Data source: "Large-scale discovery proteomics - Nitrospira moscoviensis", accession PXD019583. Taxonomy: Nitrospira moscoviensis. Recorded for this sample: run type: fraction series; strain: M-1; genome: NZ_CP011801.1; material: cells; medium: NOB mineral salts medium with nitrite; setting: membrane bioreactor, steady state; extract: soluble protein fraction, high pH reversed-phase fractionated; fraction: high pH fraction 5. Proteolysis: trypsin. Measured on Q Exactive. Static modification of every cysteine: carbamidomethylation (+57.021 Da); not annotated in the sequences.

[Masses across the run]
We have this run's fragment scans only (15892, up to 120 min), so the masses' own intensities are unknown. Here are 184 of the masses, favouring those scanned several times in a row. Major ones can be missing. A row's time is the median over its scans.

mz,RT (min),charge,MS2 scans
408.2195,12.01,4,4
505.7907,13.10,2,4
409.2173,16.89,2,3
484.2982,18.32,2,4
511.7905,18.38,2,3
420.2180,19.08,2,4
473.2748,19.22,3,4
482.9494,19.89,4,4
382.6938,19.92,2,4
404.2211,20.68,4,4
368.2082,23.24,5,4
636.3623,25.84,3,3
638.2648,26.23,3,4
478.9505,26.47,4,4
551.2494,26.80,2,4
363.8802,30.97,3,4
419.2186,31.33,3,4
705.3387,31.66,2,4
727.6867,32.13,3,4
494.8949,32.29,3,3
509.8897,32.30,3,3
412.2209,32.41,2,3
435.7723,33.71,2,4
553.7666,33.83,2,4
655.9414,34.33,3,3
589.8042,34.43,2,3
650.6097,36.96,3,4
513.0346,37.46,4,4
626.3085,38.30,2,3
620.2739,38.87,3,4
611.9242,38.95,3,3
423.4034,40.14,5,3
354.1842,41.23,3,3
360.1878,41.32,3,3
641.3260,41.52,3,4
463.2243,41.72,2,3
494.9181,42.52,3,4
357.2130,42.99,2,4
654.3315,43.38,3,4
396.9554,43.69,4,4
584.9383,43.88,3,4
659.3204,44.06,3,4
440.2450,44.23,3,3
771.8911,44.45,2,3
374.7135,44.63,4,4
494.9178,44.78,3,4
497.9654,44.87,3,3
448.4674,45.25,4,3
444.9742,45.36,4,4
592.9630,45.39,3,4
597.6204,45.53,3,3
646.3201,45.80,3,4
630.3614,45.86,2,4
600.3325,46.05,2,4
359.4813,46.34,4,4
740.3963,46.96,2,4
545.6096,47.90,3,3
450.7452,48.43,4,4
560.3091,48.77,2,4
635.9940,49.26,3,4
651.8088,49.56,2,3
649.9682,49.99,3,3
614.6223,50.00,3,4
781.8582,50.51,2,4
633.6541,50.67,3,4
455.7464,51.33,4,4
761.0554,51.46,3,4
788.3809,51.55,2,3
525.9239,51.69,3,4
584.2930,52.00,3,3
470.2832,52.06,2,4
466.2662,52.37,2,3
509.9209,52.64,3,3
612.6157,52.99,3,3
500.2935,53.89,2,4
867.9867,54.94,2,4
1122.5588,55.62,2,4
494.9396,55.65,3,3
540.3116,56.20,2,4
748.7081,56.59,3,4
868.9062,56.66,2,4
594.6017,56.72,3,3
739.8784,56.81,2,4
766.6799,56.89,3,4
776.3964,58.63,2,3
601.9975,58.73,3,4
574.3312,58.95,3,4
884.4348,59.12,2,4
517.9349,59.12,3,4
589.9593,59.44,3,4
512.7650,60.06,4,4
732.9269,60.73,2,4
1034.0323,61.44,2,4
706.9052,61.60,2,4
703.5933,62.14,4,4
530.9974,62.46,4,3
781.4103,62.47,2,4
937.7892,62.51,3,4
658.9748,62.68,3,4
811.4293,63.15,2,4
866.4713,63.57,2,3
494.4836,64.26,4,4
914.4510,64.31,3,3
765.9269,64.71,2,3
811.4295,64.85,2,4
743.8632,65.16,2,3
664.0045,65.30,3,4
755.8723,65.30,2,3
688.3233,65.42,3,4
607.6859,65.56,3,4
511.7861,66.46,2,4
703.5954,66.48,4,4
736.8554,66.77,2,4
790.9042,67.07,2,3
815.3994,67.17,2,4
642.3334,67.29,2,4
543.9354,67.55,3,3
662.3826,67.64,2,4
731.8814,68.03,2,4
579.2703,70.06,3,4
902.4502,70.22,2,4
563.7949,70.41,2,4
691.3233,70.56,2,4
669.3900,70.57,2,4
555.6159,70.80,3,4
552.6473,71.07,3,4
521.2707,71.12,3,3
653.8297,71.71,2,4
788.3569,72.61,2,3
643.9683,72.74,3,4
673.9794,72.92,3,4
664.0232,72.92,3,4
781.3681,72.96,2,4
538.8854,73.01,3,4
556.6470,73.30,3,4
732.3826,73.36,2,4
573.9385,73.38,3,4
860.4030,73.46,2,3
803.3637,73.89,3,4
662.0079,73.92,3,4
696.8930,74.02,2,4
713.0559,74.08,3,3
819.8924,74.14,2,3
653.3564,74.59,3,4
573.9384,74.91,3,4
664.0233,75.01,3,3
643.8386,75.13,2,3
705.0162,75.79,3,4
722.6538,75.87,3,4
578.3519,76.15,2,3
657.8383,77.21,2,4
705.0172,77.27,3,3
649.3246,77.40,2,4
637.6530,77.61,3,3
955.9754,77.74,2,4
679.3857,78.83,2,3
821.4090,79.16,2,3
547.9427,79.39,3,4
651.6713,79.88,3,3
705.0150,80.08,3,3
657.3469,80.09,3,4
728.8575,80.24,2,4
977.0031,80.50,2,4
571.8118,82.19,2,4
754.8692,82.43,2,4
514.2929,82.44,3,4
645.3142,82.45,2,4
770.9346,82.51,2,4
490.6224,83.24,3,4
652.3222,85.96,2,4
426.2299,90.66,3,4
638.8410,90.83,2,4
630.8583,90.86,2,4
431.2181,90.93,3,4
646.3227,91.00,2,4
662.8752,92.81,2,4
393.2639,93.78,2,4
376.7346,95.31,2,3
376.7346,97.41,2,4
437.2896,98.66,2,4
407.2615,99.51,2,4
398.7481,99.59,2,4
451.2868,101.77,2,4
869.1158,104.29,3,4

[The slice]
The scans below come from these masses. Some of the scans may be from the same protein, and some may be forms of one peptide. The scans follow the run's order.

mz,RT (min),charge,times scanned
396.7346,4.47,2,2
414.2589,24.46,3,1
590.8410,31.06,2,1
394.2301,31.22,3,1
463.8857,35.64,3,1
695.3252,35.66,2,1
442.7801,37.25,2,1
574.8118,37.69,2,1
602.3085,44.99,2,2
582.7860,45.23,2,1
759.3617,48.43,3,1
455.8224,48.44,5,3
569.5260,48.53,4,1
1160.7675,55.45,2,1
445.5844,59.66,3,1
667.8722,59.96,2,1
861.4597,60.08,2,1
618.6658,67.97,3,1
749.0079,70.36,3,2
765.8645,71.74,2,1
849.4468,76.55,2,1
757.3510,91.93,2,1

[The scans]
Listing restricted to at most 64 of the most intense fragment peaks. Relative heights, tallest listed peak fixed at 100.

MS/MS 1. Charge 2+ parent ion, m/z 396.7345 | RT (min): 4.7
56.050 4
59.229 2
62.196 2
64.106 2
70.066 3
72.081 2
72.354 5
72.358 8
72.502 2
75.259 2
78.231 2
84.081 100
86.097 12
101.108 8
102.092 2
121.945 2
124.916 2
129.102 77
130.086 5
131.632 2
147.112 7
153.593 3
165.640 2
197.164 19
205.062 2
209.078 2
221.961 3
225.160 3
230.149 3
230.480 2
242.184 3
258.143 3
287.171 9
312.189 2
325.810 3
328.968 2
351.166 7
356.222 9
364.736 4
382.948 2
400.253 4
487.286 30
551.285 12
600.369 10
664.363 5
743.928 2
Assignments: K-NH3 immonium (84.081), L/I immonium (86.097), a(1)+ (101.108), y(1)-H2O+ (129.102), y(1)-NH3+ (130.086), y(1)+ (147.112), b(2)-NH3+ (225.160), y(2)-CH4SO+ (230.149), b(2)+ (242.184), y(3)-CH4SO+ (287.171), b(3)-NH3+ (312.189), y(3)+ (351.166), precursor-CH4SO++ (364.736), y(4)-CH4SO+ (400.253), y(5)-CH4SO+ (487.286), y(5)+ (551.285), y(6)-CH4SO+ (600.369), y(6)+ (664.363)
What it could be: {"KISLGM(ox)K": 0.98}
From: Small ribosomal subunit protein bS1 (rpsA, A0A0K2G782)

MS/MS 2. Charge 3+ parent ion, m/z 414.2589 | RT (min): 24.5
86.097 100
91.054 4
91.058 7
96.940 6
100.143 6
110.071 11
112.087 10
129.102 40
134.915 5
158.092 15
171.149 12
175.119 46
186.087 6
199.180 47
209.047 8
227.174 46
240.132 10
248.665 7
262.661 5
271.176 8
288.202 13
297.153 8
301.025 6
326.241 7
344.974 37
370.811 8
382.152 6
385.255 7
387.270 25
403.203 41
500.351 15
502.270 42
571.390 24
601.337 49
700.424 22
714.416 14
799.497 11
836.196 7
Assignments: L/I immonium (86.097), R-NH3 immonium (112.087), y(1)-NH3+ (158.092), y(1)+ (175.119), b(5)-NH3++ (262.661), b(5)++ (271.176), y(2)+ (288.202), b(3)-NH3+ (297.153), y(3)+ (387.270), y(4)+ (500.351), y(5)+ (571.390), y(6)+ (700.424), y(7)+ (799.497)
What it could be: {"KGQKVEAIVLR": 0.90}
From: Small ribosomal subunit protein bS1 (rpsA, A0A0K2G782)
Likely co-fragmented peptide: ILVVGGGGR, charge 2, m/z 414.26; its peaks: b(2)+ (227.174), b(3)+ (326.241), y(5)+ (403.203), y(6)+ (502.270), y(7)+ (601.337)

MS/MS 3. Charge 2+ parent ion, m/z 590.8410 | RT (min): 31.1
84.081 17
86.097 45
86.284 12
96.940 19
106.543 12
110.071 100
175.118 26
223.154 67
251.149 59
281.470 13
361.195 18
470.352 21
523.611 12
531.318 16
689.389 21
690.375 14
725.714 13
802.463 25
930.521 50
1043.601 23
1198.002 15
Assignments: L/I immonium (86.097), H immonium (110.071), y(1)+ (175.118), a(2)+ (223.154), b(2)+ (251.149), b(3)-H2O+ (361.195), y(5)+ (531.318), y(7)+ (689.389), y(8)+ (802.463), y(9)+ (930.521), y(10)+ (1043.601)
What it could be: {"HLQLSAGTVVR": 0.99}
From: Uncharacterized protein (NITMOv2_1432, A0A0K2GAE9)

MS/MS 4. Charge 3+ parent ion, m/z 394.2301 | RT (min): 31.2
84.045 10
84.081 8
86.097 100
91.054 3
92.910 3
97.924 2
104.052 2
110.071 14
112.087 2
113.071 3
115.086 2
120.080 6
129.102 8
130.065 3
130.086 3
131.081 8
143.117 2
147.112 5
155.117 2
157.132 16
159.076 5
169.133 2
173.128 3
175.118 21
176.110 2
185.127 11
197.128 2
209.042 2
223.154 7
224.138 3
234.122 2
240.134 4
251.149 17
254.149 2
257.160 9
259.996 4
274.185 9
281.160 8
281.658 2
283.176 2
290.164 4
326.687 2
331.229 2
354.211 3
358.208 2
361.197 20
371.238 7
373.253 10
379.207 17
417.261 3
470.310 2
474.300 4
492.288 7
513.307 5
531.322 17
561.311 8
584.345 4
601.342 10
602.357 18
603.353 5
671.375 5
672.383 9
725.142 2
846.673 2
The same neutral mass as scan 3, in a different charge state and at about the same time. Recurring here: that scan's b(2)+, y(1)+ and y(5)+.
Assignments: Q-NH3 immonium (84.045), L/I immonium (86.097), H immonium (110.071), R-NH3 immonium (112.087), internal SA-CO (131.081), internal SA (159.076), y(1)+ (175.118), a(2)+ (223.154), b(2)+ (251.149), y(2)-NH3+ (257.160), y(2)+ (274.185), b(5)-H2O++ (281.160), b(5)++ (290.164), b(3)-H2O+ (361.197), y(3)+ (373.253), b(3)+ (379.207), y(4)+ (474.300), b(4)+ (492.288), y(5)-H2O+ (513.307), y(5)+ (531.322), b(5)-H2O+ (561.311), y(6)-H2O+ (584.345), y(6)+ (602.357), y(7)-H2O+ (671.375)
What it could be: {"HLQLSAGTVVR": 0.99}
From: Uncharacterized protein (NITMOv2_1432, A0A0K2GAE9)

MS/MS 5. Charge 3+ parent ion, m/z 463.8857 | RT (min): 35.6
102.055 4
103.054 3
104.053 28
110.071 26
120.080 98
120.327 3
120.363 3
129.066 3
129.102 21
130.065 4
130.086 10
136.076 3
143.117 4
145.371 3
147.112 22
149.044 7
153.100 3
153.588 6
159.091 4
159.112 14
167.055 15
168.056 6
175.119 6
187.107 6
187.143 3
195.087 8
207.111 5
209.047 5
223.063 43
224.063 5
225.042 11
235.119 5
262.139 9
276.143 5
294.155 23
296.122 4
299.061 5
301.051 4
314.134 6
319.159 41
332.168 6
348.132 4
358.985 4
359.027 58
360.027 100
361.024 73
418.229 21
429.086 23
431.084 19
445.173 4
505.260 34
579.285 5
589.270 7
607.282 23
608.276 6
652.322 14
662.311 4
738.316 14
Assignments: E immonium (102.055), M immonium (104.053), H immonium (110.071), F immonium (120.080), a(2)+ (129.102), y(1)-NH3+ (130.086), y(1)+ (147.112), internal SV-CO (159.112), internal SV (187.107), internal GH (195.087), internal HP (235.119), y(2)+ (262.139), b(3)-H2O+ (276.143), b(3)+ (294.155), internal PSE-H2O (296.122), internal PSE (314.134), y(3)+ (319.159), y(4)+ (418.229), internal PSEM (445.173), y(5)+ (505.260), a(6)+ (579.285), b(6)-H2O+ (589.270), b(6)+ (607.282), y(11)-H2O++ (608.276), y(6)+ (652.322), b(7)+ (738.316)
What it could be: {"VGHPSEMFSVGDK": 0.99}
From: Small ribosomal subunit protein bS1 (rpsA, A0A0K2G782)

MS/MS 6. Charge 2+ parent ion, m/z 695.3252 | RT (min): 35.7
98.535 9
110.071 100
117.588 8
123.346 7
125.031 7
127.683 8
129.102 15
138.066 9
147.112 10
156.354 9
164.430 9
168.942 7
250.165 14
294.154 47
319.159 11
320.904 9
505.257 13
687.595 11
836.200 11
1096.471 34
Same neutral mass as scan 5, in a different charge state and at about the same time. Shared peaks include that scan's b(3)+, y(1)+, y(3)+ and y(5)+.
Assignments: H immonium (110.071), a(2)+ (129.102), y(1)+ (147.112), b(3)+ (294.154), y(3)+ (319.159), y(5)+ (505.257)
What it could be: {"VGHPSEMFSVGDK": 0.90}
From: Small ribosomal subunit protein bS1 (rpsA, A0A0K2G782)

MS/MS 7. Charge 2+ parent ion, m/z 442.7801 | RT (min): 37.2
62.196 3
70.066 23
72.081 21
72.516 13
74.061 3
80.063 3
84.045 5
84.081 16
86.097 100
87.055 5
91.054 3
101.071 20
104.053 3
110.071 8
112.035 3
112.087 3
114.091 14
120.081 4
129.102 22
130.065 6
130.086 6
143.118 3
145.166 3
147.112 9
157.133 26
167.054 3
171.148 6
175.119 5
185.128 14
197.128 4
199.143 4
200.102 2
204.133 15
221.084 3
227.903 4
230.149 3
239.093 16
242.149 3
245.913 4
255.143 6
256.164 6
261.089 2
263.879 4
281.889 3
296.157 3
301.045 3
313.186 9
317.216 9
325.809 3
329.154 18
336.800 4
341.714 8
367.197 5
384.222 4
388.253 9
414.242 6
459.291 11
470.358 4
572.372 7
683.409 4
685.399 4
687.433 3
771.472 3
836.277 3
Assignments: Q-NH3 immonium (84.045), K-NH3 immonium (84.081), L/I immonium (86.097), Q immonium (101.071), y(1)-H2O+ (129.102), y(1)-NH3+ (130.086), y(1)+ (147.112), a(2)+ (157.133), b(2)+ (185.128), internal AQ (200.102), y(2)+ (204.133), y(5)++ (230.149), internal QL (242.149), internal LAA (256.164), b(3)-NH3+ (296.157), b(3)+ (313.186), y(3)+ (317.216), internal AQLA (384.222), y(4)+ (388.253), y(5)+ (459.291), y(6)+ (572.372), y(7)-NH3+ (683.409), y(8)+ (771.472)
What it could be: {"LAQLAALGK": 0.99}
From: Antitoxin (NITMOv2_3282, A0A0K2GFD6)

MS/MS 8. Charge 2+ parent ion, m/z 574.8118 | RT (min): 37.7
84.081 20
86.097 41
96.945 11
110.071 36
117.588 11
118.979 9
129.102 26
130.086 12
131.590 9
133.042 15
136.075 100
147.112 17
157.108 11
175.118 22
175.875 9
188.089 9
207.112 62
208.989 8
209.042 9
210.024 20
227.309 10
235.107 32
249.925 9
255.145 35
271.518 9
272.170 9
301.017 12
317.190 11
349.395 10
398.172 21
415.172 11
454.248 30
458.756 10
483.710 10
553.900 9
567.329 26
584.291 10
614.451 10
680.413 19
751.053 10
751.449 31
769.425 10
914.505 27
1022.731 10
Assignments: L/I immonium (86.097), H immonium (110.071), Y immonium (136.075), y(1)-H2O+ (157.108), y(1)+ (175.118), a(2)+ (207.112), b(2)+ (235.107), y(3)+ (317.190), b(3)+ (398.172), y(4)+ (454.248), y(5)+ (567.329), y(6)+ (680.413), y(7)+ (751.449), y(8)+ (914.505)
What it could be: {"AYYAILHAAR": 0.99}
From: HEPN domain-containing protein (NITMOv2_0577, A0A0K2G7T1)

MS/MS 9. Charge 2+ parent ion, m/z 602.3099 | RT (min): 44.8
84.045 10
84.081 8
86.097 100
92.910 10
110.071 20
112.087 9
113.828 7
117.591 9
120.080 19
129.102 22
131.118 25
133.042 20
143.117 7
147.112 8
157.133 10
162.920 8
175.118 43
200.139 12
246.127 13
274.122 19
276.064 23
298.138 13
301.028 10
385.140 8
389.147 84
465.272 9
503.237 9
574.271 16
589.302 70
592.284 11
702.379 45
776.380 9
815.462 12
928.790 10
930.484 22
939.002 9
Assignments: L/I immonium (86.097), R-NH3 immonium (112.087), C(cam) immonium (133.042), y(1)+ (175.118), a(2)+ (246.127), b(2)+ (274.122), internal CD (276.064), b(3)+ (389.147), y(7)+ (589.302), y(8)+ (702.379), y(9)+ (815.462), y(10)+ (930.484)
What it could be: {"ICDLIGGGVGSR": 0.90}
From: Pyruvate decarboxylase (cfp, A0A0K2GF34)

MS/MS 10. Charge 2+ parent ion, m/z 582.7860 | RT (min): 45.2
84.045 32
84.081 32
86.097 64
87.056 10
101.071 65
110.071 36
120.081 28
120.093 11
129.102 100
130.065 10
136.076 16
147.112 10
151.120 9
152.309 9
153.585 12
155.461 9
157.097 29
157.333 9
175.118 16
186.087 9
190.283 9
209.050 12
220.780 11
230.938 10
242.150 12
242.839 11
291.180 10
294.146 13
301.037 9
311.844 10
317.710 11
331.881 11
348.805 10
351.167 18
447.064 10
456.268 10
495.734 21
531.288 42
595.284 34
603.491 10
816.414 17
Assignments: Q-NH3 immonium (84.045), K-NH3 immonium (84.081), L/I immonium (86.097), Q immonium (101.071), F immonium (120.081), a(2)+ (129.102), y(1)+ (147.112), b(2)+ (157.097), y(2)+ (294.146), y(3)+ (351.167), y(9)-H2O++ (495.734), y(5)-CH4SO+ (531.288), y(5)+ (595.284), y(8)-CH4SO+ (816.414)
What it could be: {"GVQGDLPFGM(ox)K": 0.99}
From: Nuclear transport factor 2 family protein (NITMOv2_4187, A0A0K2GIX1)

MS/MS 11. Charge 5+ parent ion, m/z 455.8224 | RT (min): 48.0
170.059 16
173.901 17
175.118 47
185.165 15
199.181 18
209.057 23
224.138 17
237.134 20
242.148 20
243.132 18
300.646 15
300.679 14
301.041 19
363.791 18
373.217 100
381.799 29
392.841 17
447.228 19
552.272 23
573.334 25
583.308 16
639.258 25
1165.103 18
Assignments: y(1)+ (175.118), a(2)+ (185.165), y(3)+ (373.217), b(5)+ (552.272), y(9)++ (583.308)
What it could be: {"LVHSDAGPSDMHLEYHIPTR": 0.60}
From: Large ribosomal subunit assembly factor BipA (bipA, A0A0K2GJ89), if the peptide is right

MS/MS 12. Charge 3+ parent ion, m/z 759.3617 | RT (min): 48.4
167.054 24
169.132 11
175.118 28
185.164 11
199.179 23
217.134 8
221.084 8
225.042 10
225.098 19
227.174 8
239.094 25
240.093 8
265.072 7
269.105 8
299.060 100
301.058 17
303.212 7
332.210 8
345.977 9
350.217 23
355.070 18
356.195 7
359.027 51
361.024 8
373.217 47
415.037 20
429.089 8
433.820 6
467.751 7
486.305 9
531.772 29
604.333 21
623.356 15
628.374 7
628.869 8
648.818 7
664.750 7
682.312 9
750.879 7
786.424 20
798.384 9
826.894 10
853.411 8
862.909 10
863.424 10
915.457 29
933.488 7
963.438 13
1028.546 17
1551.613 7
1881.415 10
Assignments: y(1)+ (175.118), a(2)+ (185.164), b(3)-H2O+ (332.210), b(3)+ (350.217), y(3)-NH3+ (356.195), y(3)+ (373.217), y(4)+ (486.305), y(5)+ (623.356), y(10)++ (648.818), y(6)+ (786.424), y(13)++ (798.384), y(14)++ (826.894), y(15)-H2O++ (853.411), y(7)+ (915.457), y(17)++ (963.438), y(8)+ (1028.546)
What it could be: {"LVHSDAGPSDMHLEYHIPTR at M+1": 0.90}
From: Large ribosomal subunit assembly factor BipA (bipA, A0A0K2GJ89)

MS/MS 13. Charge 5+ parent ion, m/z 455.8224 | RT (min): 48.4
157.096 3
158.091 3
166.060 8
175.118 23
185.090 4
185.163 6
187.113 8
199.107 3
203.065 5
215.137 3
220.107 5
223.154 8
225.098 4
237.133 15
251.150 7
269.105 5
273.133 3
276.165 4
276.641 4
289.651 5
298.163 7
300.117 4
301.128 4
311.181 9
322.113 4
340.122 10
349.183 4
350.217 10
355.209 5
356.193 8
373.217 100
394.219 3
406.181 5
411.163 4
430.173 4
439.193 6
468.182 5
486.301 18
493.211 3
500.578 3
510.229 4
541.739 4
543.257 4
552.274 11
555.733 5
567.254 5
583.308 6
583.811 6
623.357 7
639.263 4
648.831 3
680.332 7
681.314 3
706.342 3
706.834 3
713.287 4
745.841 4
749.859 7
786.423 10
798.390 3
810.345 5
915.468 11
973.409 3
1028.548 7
Assignments: internal PS-CO (157.096), y(1)-NH3+ (158.091), y(1)+ (175.118), internal PS (185.090), a(2)+ (185.163), y(3)++ (187.113), internal PT (199.107), internal SD (203.065), internal HL-CO (223.154), internal HS (225.098), internal VH (237.133), internal HL (251.150), internal MH (269.105), internal YH-CO (273.133), y(2)+ (276.165), b(5)++ (276.641), internal PSD (300.117), internal YH (301.128), internal HSD-H2O (322.113), internal HSD (340.122), b(3)+ (350.217), y(3)-H2O+ (355.209), y(3)-NH3+ (356.193), y(3)+ (373.217), internal HSDA (411.163), internal EYH (430.173), internal VHSD (439.193), y(4)+ (486.301), internal HLEY (543.257), b(5)+ (552.274), y(9)++ (583.308), y(9)++ iso1 (583.811), y(5)+ (623.357), y(10)++ (648.831), b(7)+ (680.332), y(11)++ (706.342), y(12)++ (749.859), y(6)+ (786.423), y(13)++ (798.390), y(7)+ (915.468), y(8)+ (1028.548)
What it could be: {"LVHSDAGPSDMHLEYHIPTR": 0.99}
From: Large ribosomal subunit assembly factor BipA (bipA, A0A0K2GJ89)

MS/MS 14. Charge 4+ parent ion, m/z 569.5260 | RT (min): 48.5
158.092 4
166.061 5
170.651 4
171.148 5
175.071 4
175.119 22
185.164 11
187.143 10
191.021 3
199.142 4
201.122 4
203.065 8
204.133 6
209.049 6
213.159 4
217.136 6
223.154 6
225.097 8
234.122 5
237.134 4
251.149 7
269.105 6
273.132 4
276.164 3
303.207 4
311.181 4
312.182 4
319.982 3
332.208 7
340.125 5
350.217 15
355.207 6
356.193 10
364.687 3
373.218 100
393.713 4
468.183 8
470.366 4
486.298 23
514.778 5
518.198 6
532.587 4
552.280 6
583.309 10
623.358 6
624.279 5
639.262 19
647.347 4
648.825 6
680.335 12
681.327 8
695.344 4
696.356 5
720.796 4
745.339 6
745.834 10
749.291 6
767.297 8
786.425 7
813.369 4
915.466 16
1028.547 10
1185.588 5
Same neutral mass as scan 13, at another charge and at about the same time. Shared peaks include that scan's y(3)+, y(4)+, y(5)+, y(6)+, y(7)+, y(8)+, y(9)++ and y(10)++.
Assignments: y(1)-NH3+ (158.092), internal SD-CO (175.071), y(1)+ (175.119), a(2)+ (185.164), internal SD (203.065), b(2)+ (213.159), internal HL-CO (223.154), internal HS (225.097), internal VH (237.134), internal HL (251.149), internal MH (269.105), y(2)+ (276.164), y(5)++ (312.182), b(3)-H2O+ (332.208), internal HSD (340.125), b(3)+ (350.217), y(3)-H2O+ (355.207), y(3)-NH3+ (356.193), y(3)+ (373.218), y(6)++ (393.713), y(4)+ (486.298), y(8)++ (514.778), y(13)+++ (532.587), b(5)+ (552.280), y(9)++ (583.309), y(5)+ (623.358), b(12)++ (624.279), y(10)++ (648.825), b(7)+ (680.335), b(14)++ (745.339), y(6)+ (786.425), y(7)+ (915.466), y(8)+ (1028.547)
What it could be: {"LVHSDAGPSDMHLEYHIPTR": 0.99}
From: Large ribosomal subunit assembly factor BipA (bipA, A0A0K2GJ89)

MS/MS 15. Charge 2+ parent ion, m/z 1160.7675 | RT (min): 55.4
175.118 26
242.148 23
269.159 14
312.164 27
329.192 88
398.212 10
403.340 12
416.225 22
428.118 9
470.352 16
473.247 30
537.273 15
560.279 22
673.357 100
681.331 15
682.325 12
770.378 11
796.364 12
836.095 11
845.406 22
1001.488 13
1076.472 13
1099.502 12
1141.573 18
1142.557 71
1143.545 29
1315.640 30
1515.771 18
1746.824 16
Assignments: nothing assigned
What it could be: unknown

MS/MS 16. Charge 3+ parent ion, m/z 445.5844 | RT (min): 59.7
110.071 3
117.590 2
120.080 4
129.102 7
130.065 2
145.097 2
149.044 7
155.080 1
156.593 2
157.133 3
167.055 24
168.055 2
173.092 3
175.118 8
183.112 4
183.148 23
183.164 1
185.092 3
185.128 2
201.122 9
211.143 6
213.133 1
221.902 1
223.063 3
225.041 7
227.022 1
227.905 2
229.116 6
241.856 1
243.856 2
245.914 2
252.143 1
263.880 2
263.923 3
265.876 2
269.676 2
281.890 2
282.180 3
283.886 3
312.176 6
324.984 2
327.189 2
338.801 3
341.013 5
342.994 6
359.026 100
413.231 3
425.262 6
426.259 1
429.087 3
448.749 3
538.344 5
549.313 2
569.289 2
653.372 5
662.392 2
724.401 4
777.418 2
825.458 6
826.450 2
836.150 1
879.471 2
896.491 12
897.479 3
Assignments: H immonium (110.071), y(2)++ (156.593), y(1)+ (175.118), a(2)+ (201.122), y(3)++ (213.133), b(2)+ (229.116), y(4)++ (269.676), internal PIA (282.180), y(2)+ (312.176), y(5)++ (327.189), y(7)++ (413.231), y(3)+ (425.262), y(8)++ (448.749), y(4)+ (538.344), internal PIATAD (569.289), y(5)+ (653.372), y(6)+ (724.401), y(7)+ (825.458), y(8)-NH3+ (879.471), y(8)+ (896.491)
What it could be: {"IDPIATADLLHR": 0.99}
From: Uncharacterized protein (NITMOv2_1432, A0A0K2GAE9)

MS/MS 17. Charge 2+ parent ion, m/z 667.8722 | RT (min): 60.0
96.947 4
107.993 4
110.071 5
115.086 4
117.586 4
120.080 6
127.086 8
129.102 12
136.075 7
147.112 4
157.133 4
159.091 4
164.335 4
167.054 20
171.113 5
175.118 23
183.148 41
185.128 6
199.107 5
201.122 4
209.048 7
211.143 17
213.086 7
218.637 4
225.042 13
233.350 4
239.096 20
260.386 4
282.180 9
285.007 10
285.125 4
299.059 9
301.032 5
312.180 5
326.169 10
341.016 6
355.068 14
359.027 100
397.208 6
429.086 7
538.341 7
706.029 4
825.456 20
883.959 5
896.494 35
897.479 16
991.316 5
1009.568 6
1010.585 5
Same neutral mass as scan 16, in a different charge state and at about the same time. The peaks in common include that scan's y(1)+, y(2)+, y(4)+, y(7)+ and y(8)+.
Assignments: H immonium (110.071), y(1)+ (175.118), a(2)+ (201.122), internal PIA (282.180), y(2)+ (312.180), b(3)+ (326.169), internal DPIA (397.208), y(4)+ (538.341), y(7)+ (825.456), y(8)+ (896.494), y(9)+ (1009.568)
What it could be: {"IDPIATADLLHR": 0.98}
From: Uncharacterized protein (NITMOv2_1432, A0A0K2GAE9)

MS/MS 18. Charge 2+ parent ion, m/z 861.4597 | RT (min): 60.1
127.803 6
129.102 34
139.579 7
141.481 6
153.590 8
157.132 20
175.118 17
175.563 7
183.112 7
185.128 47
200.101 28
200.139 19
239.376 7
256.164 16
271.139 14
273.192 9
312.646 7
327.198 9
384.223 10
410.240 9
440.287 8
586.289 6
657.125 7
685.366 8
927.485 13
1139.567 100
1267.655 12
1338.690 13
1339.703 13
Assignments: a(2)+ (157.132), y(1)+ (175.118), b(2)+ (185.128), internal AQ (200.101), internal AK (200.139), b(3)+ (256.164), internal AQA (271.139), b(4)+ (384.223), y(4)+ (586.289), y(5)+ (685.366), y(7)+ (927.485), y(9)+ (1139.567), y(10)+ (1267.655), y(11)+ (1338.690), y(11)+ iso1 (1339.703)
What it could be: {"ALAQAKPDELVTFYR": 0.99}
From: Lipoprotein (NITMOv2_2118, A0A0K2GC55)

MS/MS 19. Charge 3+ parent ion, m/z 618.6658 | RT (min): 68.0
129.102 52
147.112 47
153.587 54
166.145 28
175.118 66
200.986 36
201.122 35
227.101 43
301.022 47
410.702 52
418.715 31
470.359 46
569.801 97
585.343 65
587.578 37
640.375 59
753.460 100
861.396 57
Assignments: y(1)+ (175.118), y(5)+ (585.343), b(6)+ (640.375), b(7)+ (753.460)
What it could be: {"RAILEGLVEQCPELAR": 0.90}
From: Uncharacterized protein (NITMOv2_1432, A0A0K2GAE9)

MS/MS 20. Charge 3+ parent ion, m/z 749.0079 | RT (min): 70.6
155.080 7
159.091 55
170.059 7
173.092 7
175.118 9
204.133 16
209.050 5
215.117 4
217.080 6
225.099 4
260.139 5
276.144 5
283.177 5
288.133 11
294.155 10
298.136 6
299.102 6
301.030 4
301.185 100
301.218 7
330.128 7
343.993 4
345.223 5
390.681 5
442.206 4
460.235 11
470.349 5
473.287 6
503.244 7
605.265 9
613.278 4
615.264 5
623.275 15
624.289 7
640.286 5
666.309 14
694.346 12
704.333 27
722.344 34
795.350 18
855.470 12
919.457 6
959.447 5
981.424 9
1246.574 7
Assignments: internal PG (155.080), W immonium (159.091), a(2)+ (173.092), y(2)+ (204.133), internal TW-CO (260.139), y(3)-H2O+ (283.177), internal TW (288.133), internal VHG (294.155), y(3)+ (301.185), b(3)+ (330.128), internal PGTW (442.206), y(5)+ (503.244), b(6)-H2O+ (605.265), b(6)+ (623.275), y(6)+ (666.309), a(7)+ (694.346), b(7)-H2O+ (704.333), b(7)+ (722.344), y(7)+ (795.350), b(10)-H2O+ (959.447), y(8)+ (981.424), b(12)-H2O+ (1246.574)
What it could be: {"EAEVHGVPGTWTWEYSDPGK": 0.90}
From: Lipoprotein (NITMOv2_2118, A0A0K2GC55)

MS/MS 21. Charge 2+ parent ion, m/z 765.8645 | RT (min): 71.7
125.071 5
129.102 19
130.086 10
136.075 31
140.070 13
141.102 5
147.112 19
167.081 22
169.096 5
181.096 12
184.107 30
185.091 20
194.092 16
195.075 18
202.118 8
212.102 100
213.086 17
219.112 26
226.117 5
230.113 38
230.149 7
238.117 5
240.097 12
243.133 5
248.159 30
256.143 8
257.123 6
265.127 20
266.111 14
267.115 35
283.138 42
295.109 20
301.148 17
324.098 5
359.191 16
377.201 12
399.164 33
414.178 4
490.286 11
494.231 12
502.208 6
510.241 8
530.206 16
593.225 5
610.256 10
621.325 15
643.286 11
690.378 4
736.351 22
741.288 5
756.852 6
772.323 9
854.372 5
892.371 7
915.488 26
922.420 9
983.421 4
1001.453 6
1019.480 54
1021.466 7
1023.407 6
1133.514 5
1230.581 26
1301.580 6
Assignments: y(1)-H2O+ (129.102), y(1)-NH3+ (130.086), internal AP-CO (141.102), y(1)+ (147.112), internal AP (169.096), a(2)+ (202.118), b(2)-H2O+ (212.102), b(2)-NH3+ (213.086), b(2)+ (230.113), y(2)-H2O+ (230.149), internal IE (243.133), y(2)+ (248.159), b(3)-H2O+ (283.138), b(3)+ (301.148), y(3)-H2O+ (359.191), y(3)+ (377.201), internal PWD (399.164), y(4)+ (490.286), b(5)-H2O+ (494.231), y(8)++ (510.241), internal PWDM (530.206), internal PNPWD (610.256), y(5)+ (621.325), internal PWDMI (643.286), y(6)+ (736.351), precursor-H2O++ (756.852), y(7)+ (922.420), y(8)+ (1019.480), y(9)+ (1133.514), y(10)+ (1230.581)
What it could be: {"QTAPNPWDMIETK": 0.99}
From: Small ribosomal subunit protein bS1 (rpsA, A0A0K2G782)

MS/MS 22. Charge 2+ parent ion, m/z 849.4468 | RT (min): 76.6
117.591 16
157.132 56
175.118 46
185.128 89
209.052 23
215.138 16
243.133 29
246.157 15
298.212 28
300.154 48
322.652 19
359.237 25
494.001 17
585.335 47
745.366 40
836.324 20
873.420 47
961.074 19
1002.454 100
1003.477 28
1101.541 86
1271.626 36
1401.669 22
Assignments: a(2)+ (157.132), y(1)+ (175.118), b(2)+ (185.128), internal LE-CO (215.138), internal LE (243.133), y(2)+ (246.157), b(3)+ (298.212), internal LEG (300.154), y(3)+ (359.237), y(5)+ (585.335), y(6)+ (745.366), y(7)+ (873.420), y(8)+ (1002.454), y(9)+ (1101.541), y(11)+ (1271.626)
What it could be: {"AILEGLVEQCPELAR": 0.99}
From: Uncharacterized protein (NITMOv2_1432, A0A0K2GAE9)

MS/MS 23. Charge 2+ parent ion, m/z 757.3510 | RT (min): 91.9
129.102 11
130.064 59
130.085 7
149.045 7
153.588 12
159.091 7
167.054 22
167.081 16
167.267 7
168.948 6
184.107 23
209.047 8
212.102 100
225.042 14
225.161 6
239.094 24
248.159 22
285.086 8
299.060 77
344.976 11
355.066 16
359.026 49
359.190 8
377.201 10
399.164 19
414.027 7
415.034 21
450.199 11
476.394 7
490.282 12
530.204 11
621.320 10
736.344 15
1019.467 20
Relative to scan 21, the neutral mass is about 17.03 Da lighter. Recurring here: scan 21's y(2)+, y(3)+, y(4)+, y(5)+, y(6)+ and y(8)+.
Assignments: y(1)-H2O+ (129.102), y(1)-NH3+ (130.085), W immonium (159.091), y(2)+ (248.159), y(3)-H2O+ (359.190), y(3)+ (377.201), y(4)+ (490.282), y(5)+ (621.320), y(6)+ (736.344), y(8)+ (1019.467)
What it could be: {"(pyro)-QTAPNPWDMIETK": 0.99}
From: Small ribosomal subunit protein bS1 (rpsA, A0A0K2G782)

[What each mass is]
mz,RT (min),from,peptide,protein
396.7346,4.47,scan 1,KISLGM(ox)K,rpsA
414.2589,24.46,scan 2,KGQKVEAIVLR,rpsA
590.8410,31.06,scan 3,HLQLSAGTVVR,Uncharacterized protein (A0A0K2GAE9)
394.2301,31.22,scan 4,HLQLSAGTVVR,Uncharacterized protein (A0A0K2GAE9)
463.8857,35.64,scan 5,VGHPSEMFSVGDK,rpsA
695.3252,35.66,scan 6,VGHPSEMFSVGDK,rpsA
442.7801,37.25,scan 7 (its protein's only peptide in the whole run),LAQLAALGK,Antitoxin (A0A0K2GFD6) (rests on one peptide)
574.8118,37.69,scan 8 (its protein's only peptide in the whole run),AYYAILHAAR,HEPN domain-containing protein (A0A0K2G7T1) (rests on one peptide)
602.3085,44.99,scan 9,ICDLIGGGVGSR,cfp
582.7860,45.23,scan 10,GVQGDLPFGM(ox)K,Nuclear transport factor 2 family protein (A0A0K2GIX1)
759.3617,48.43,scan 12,LVHSDAGPSDMHLEYHIPTR at M+1,bipA
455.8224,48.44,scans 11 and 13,LVHSDAGPSDMHLEYHIPTR,bipA
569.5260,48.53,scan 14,LVHSDAGPSDMHLEYHIPTR,bipA
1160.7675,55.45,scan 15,unassigned,-
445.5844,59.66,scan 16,IDPIATADLLHR,Uncharacterized protein (A0A0K2GAE9)
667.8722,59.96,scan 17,IDPIATADLLHR,Uncharacterized protein (A0A0K2GAE9)
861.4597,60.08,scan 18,ALAQAKPDELVTFYR,Lipoprotein (A0A0K2GC55)
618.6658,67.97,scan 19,RAILEGLVEQCPELAR,Uncharacterized protein (A0A0K2GAE9)
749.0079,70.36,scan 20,EAEVHGVPGTWTWEYSDPGK,Lipoprotein (A0A0K2GC55)
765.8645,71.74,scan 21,QTAPNPWDMIETK,rpsA
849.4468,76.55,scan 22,AILEGLVEQCPELAR,Uncharacterized protein (A0A0K2GAE9)
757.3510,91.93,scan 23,(pyro)-QTAPNPWDMIETK,rpsA

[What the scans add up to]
- Scans 1, 2, 5, 6, 21 and 23: 4 peptides of Small ribosomal subunit protein bS1 (rpsA, A0A0K2G782). These scans cover residues 236-248, 349-368 and 419-429 of its 569 residues.
- Scans 3, 4, 16, 17, 19 and 22: 4 peptides of Uncharacterized protein (NITMOv2_1432, A0A0K2GAE9). These scans cover residues 107-129 and 200-215 of its 337 residues.
- Scans 18 and 20: 2 peptides of Lipoprotein (NITMOv2_2118, A0A0K2GC55). These scans cover residues 109-123 and 193-212 of its 228 residues.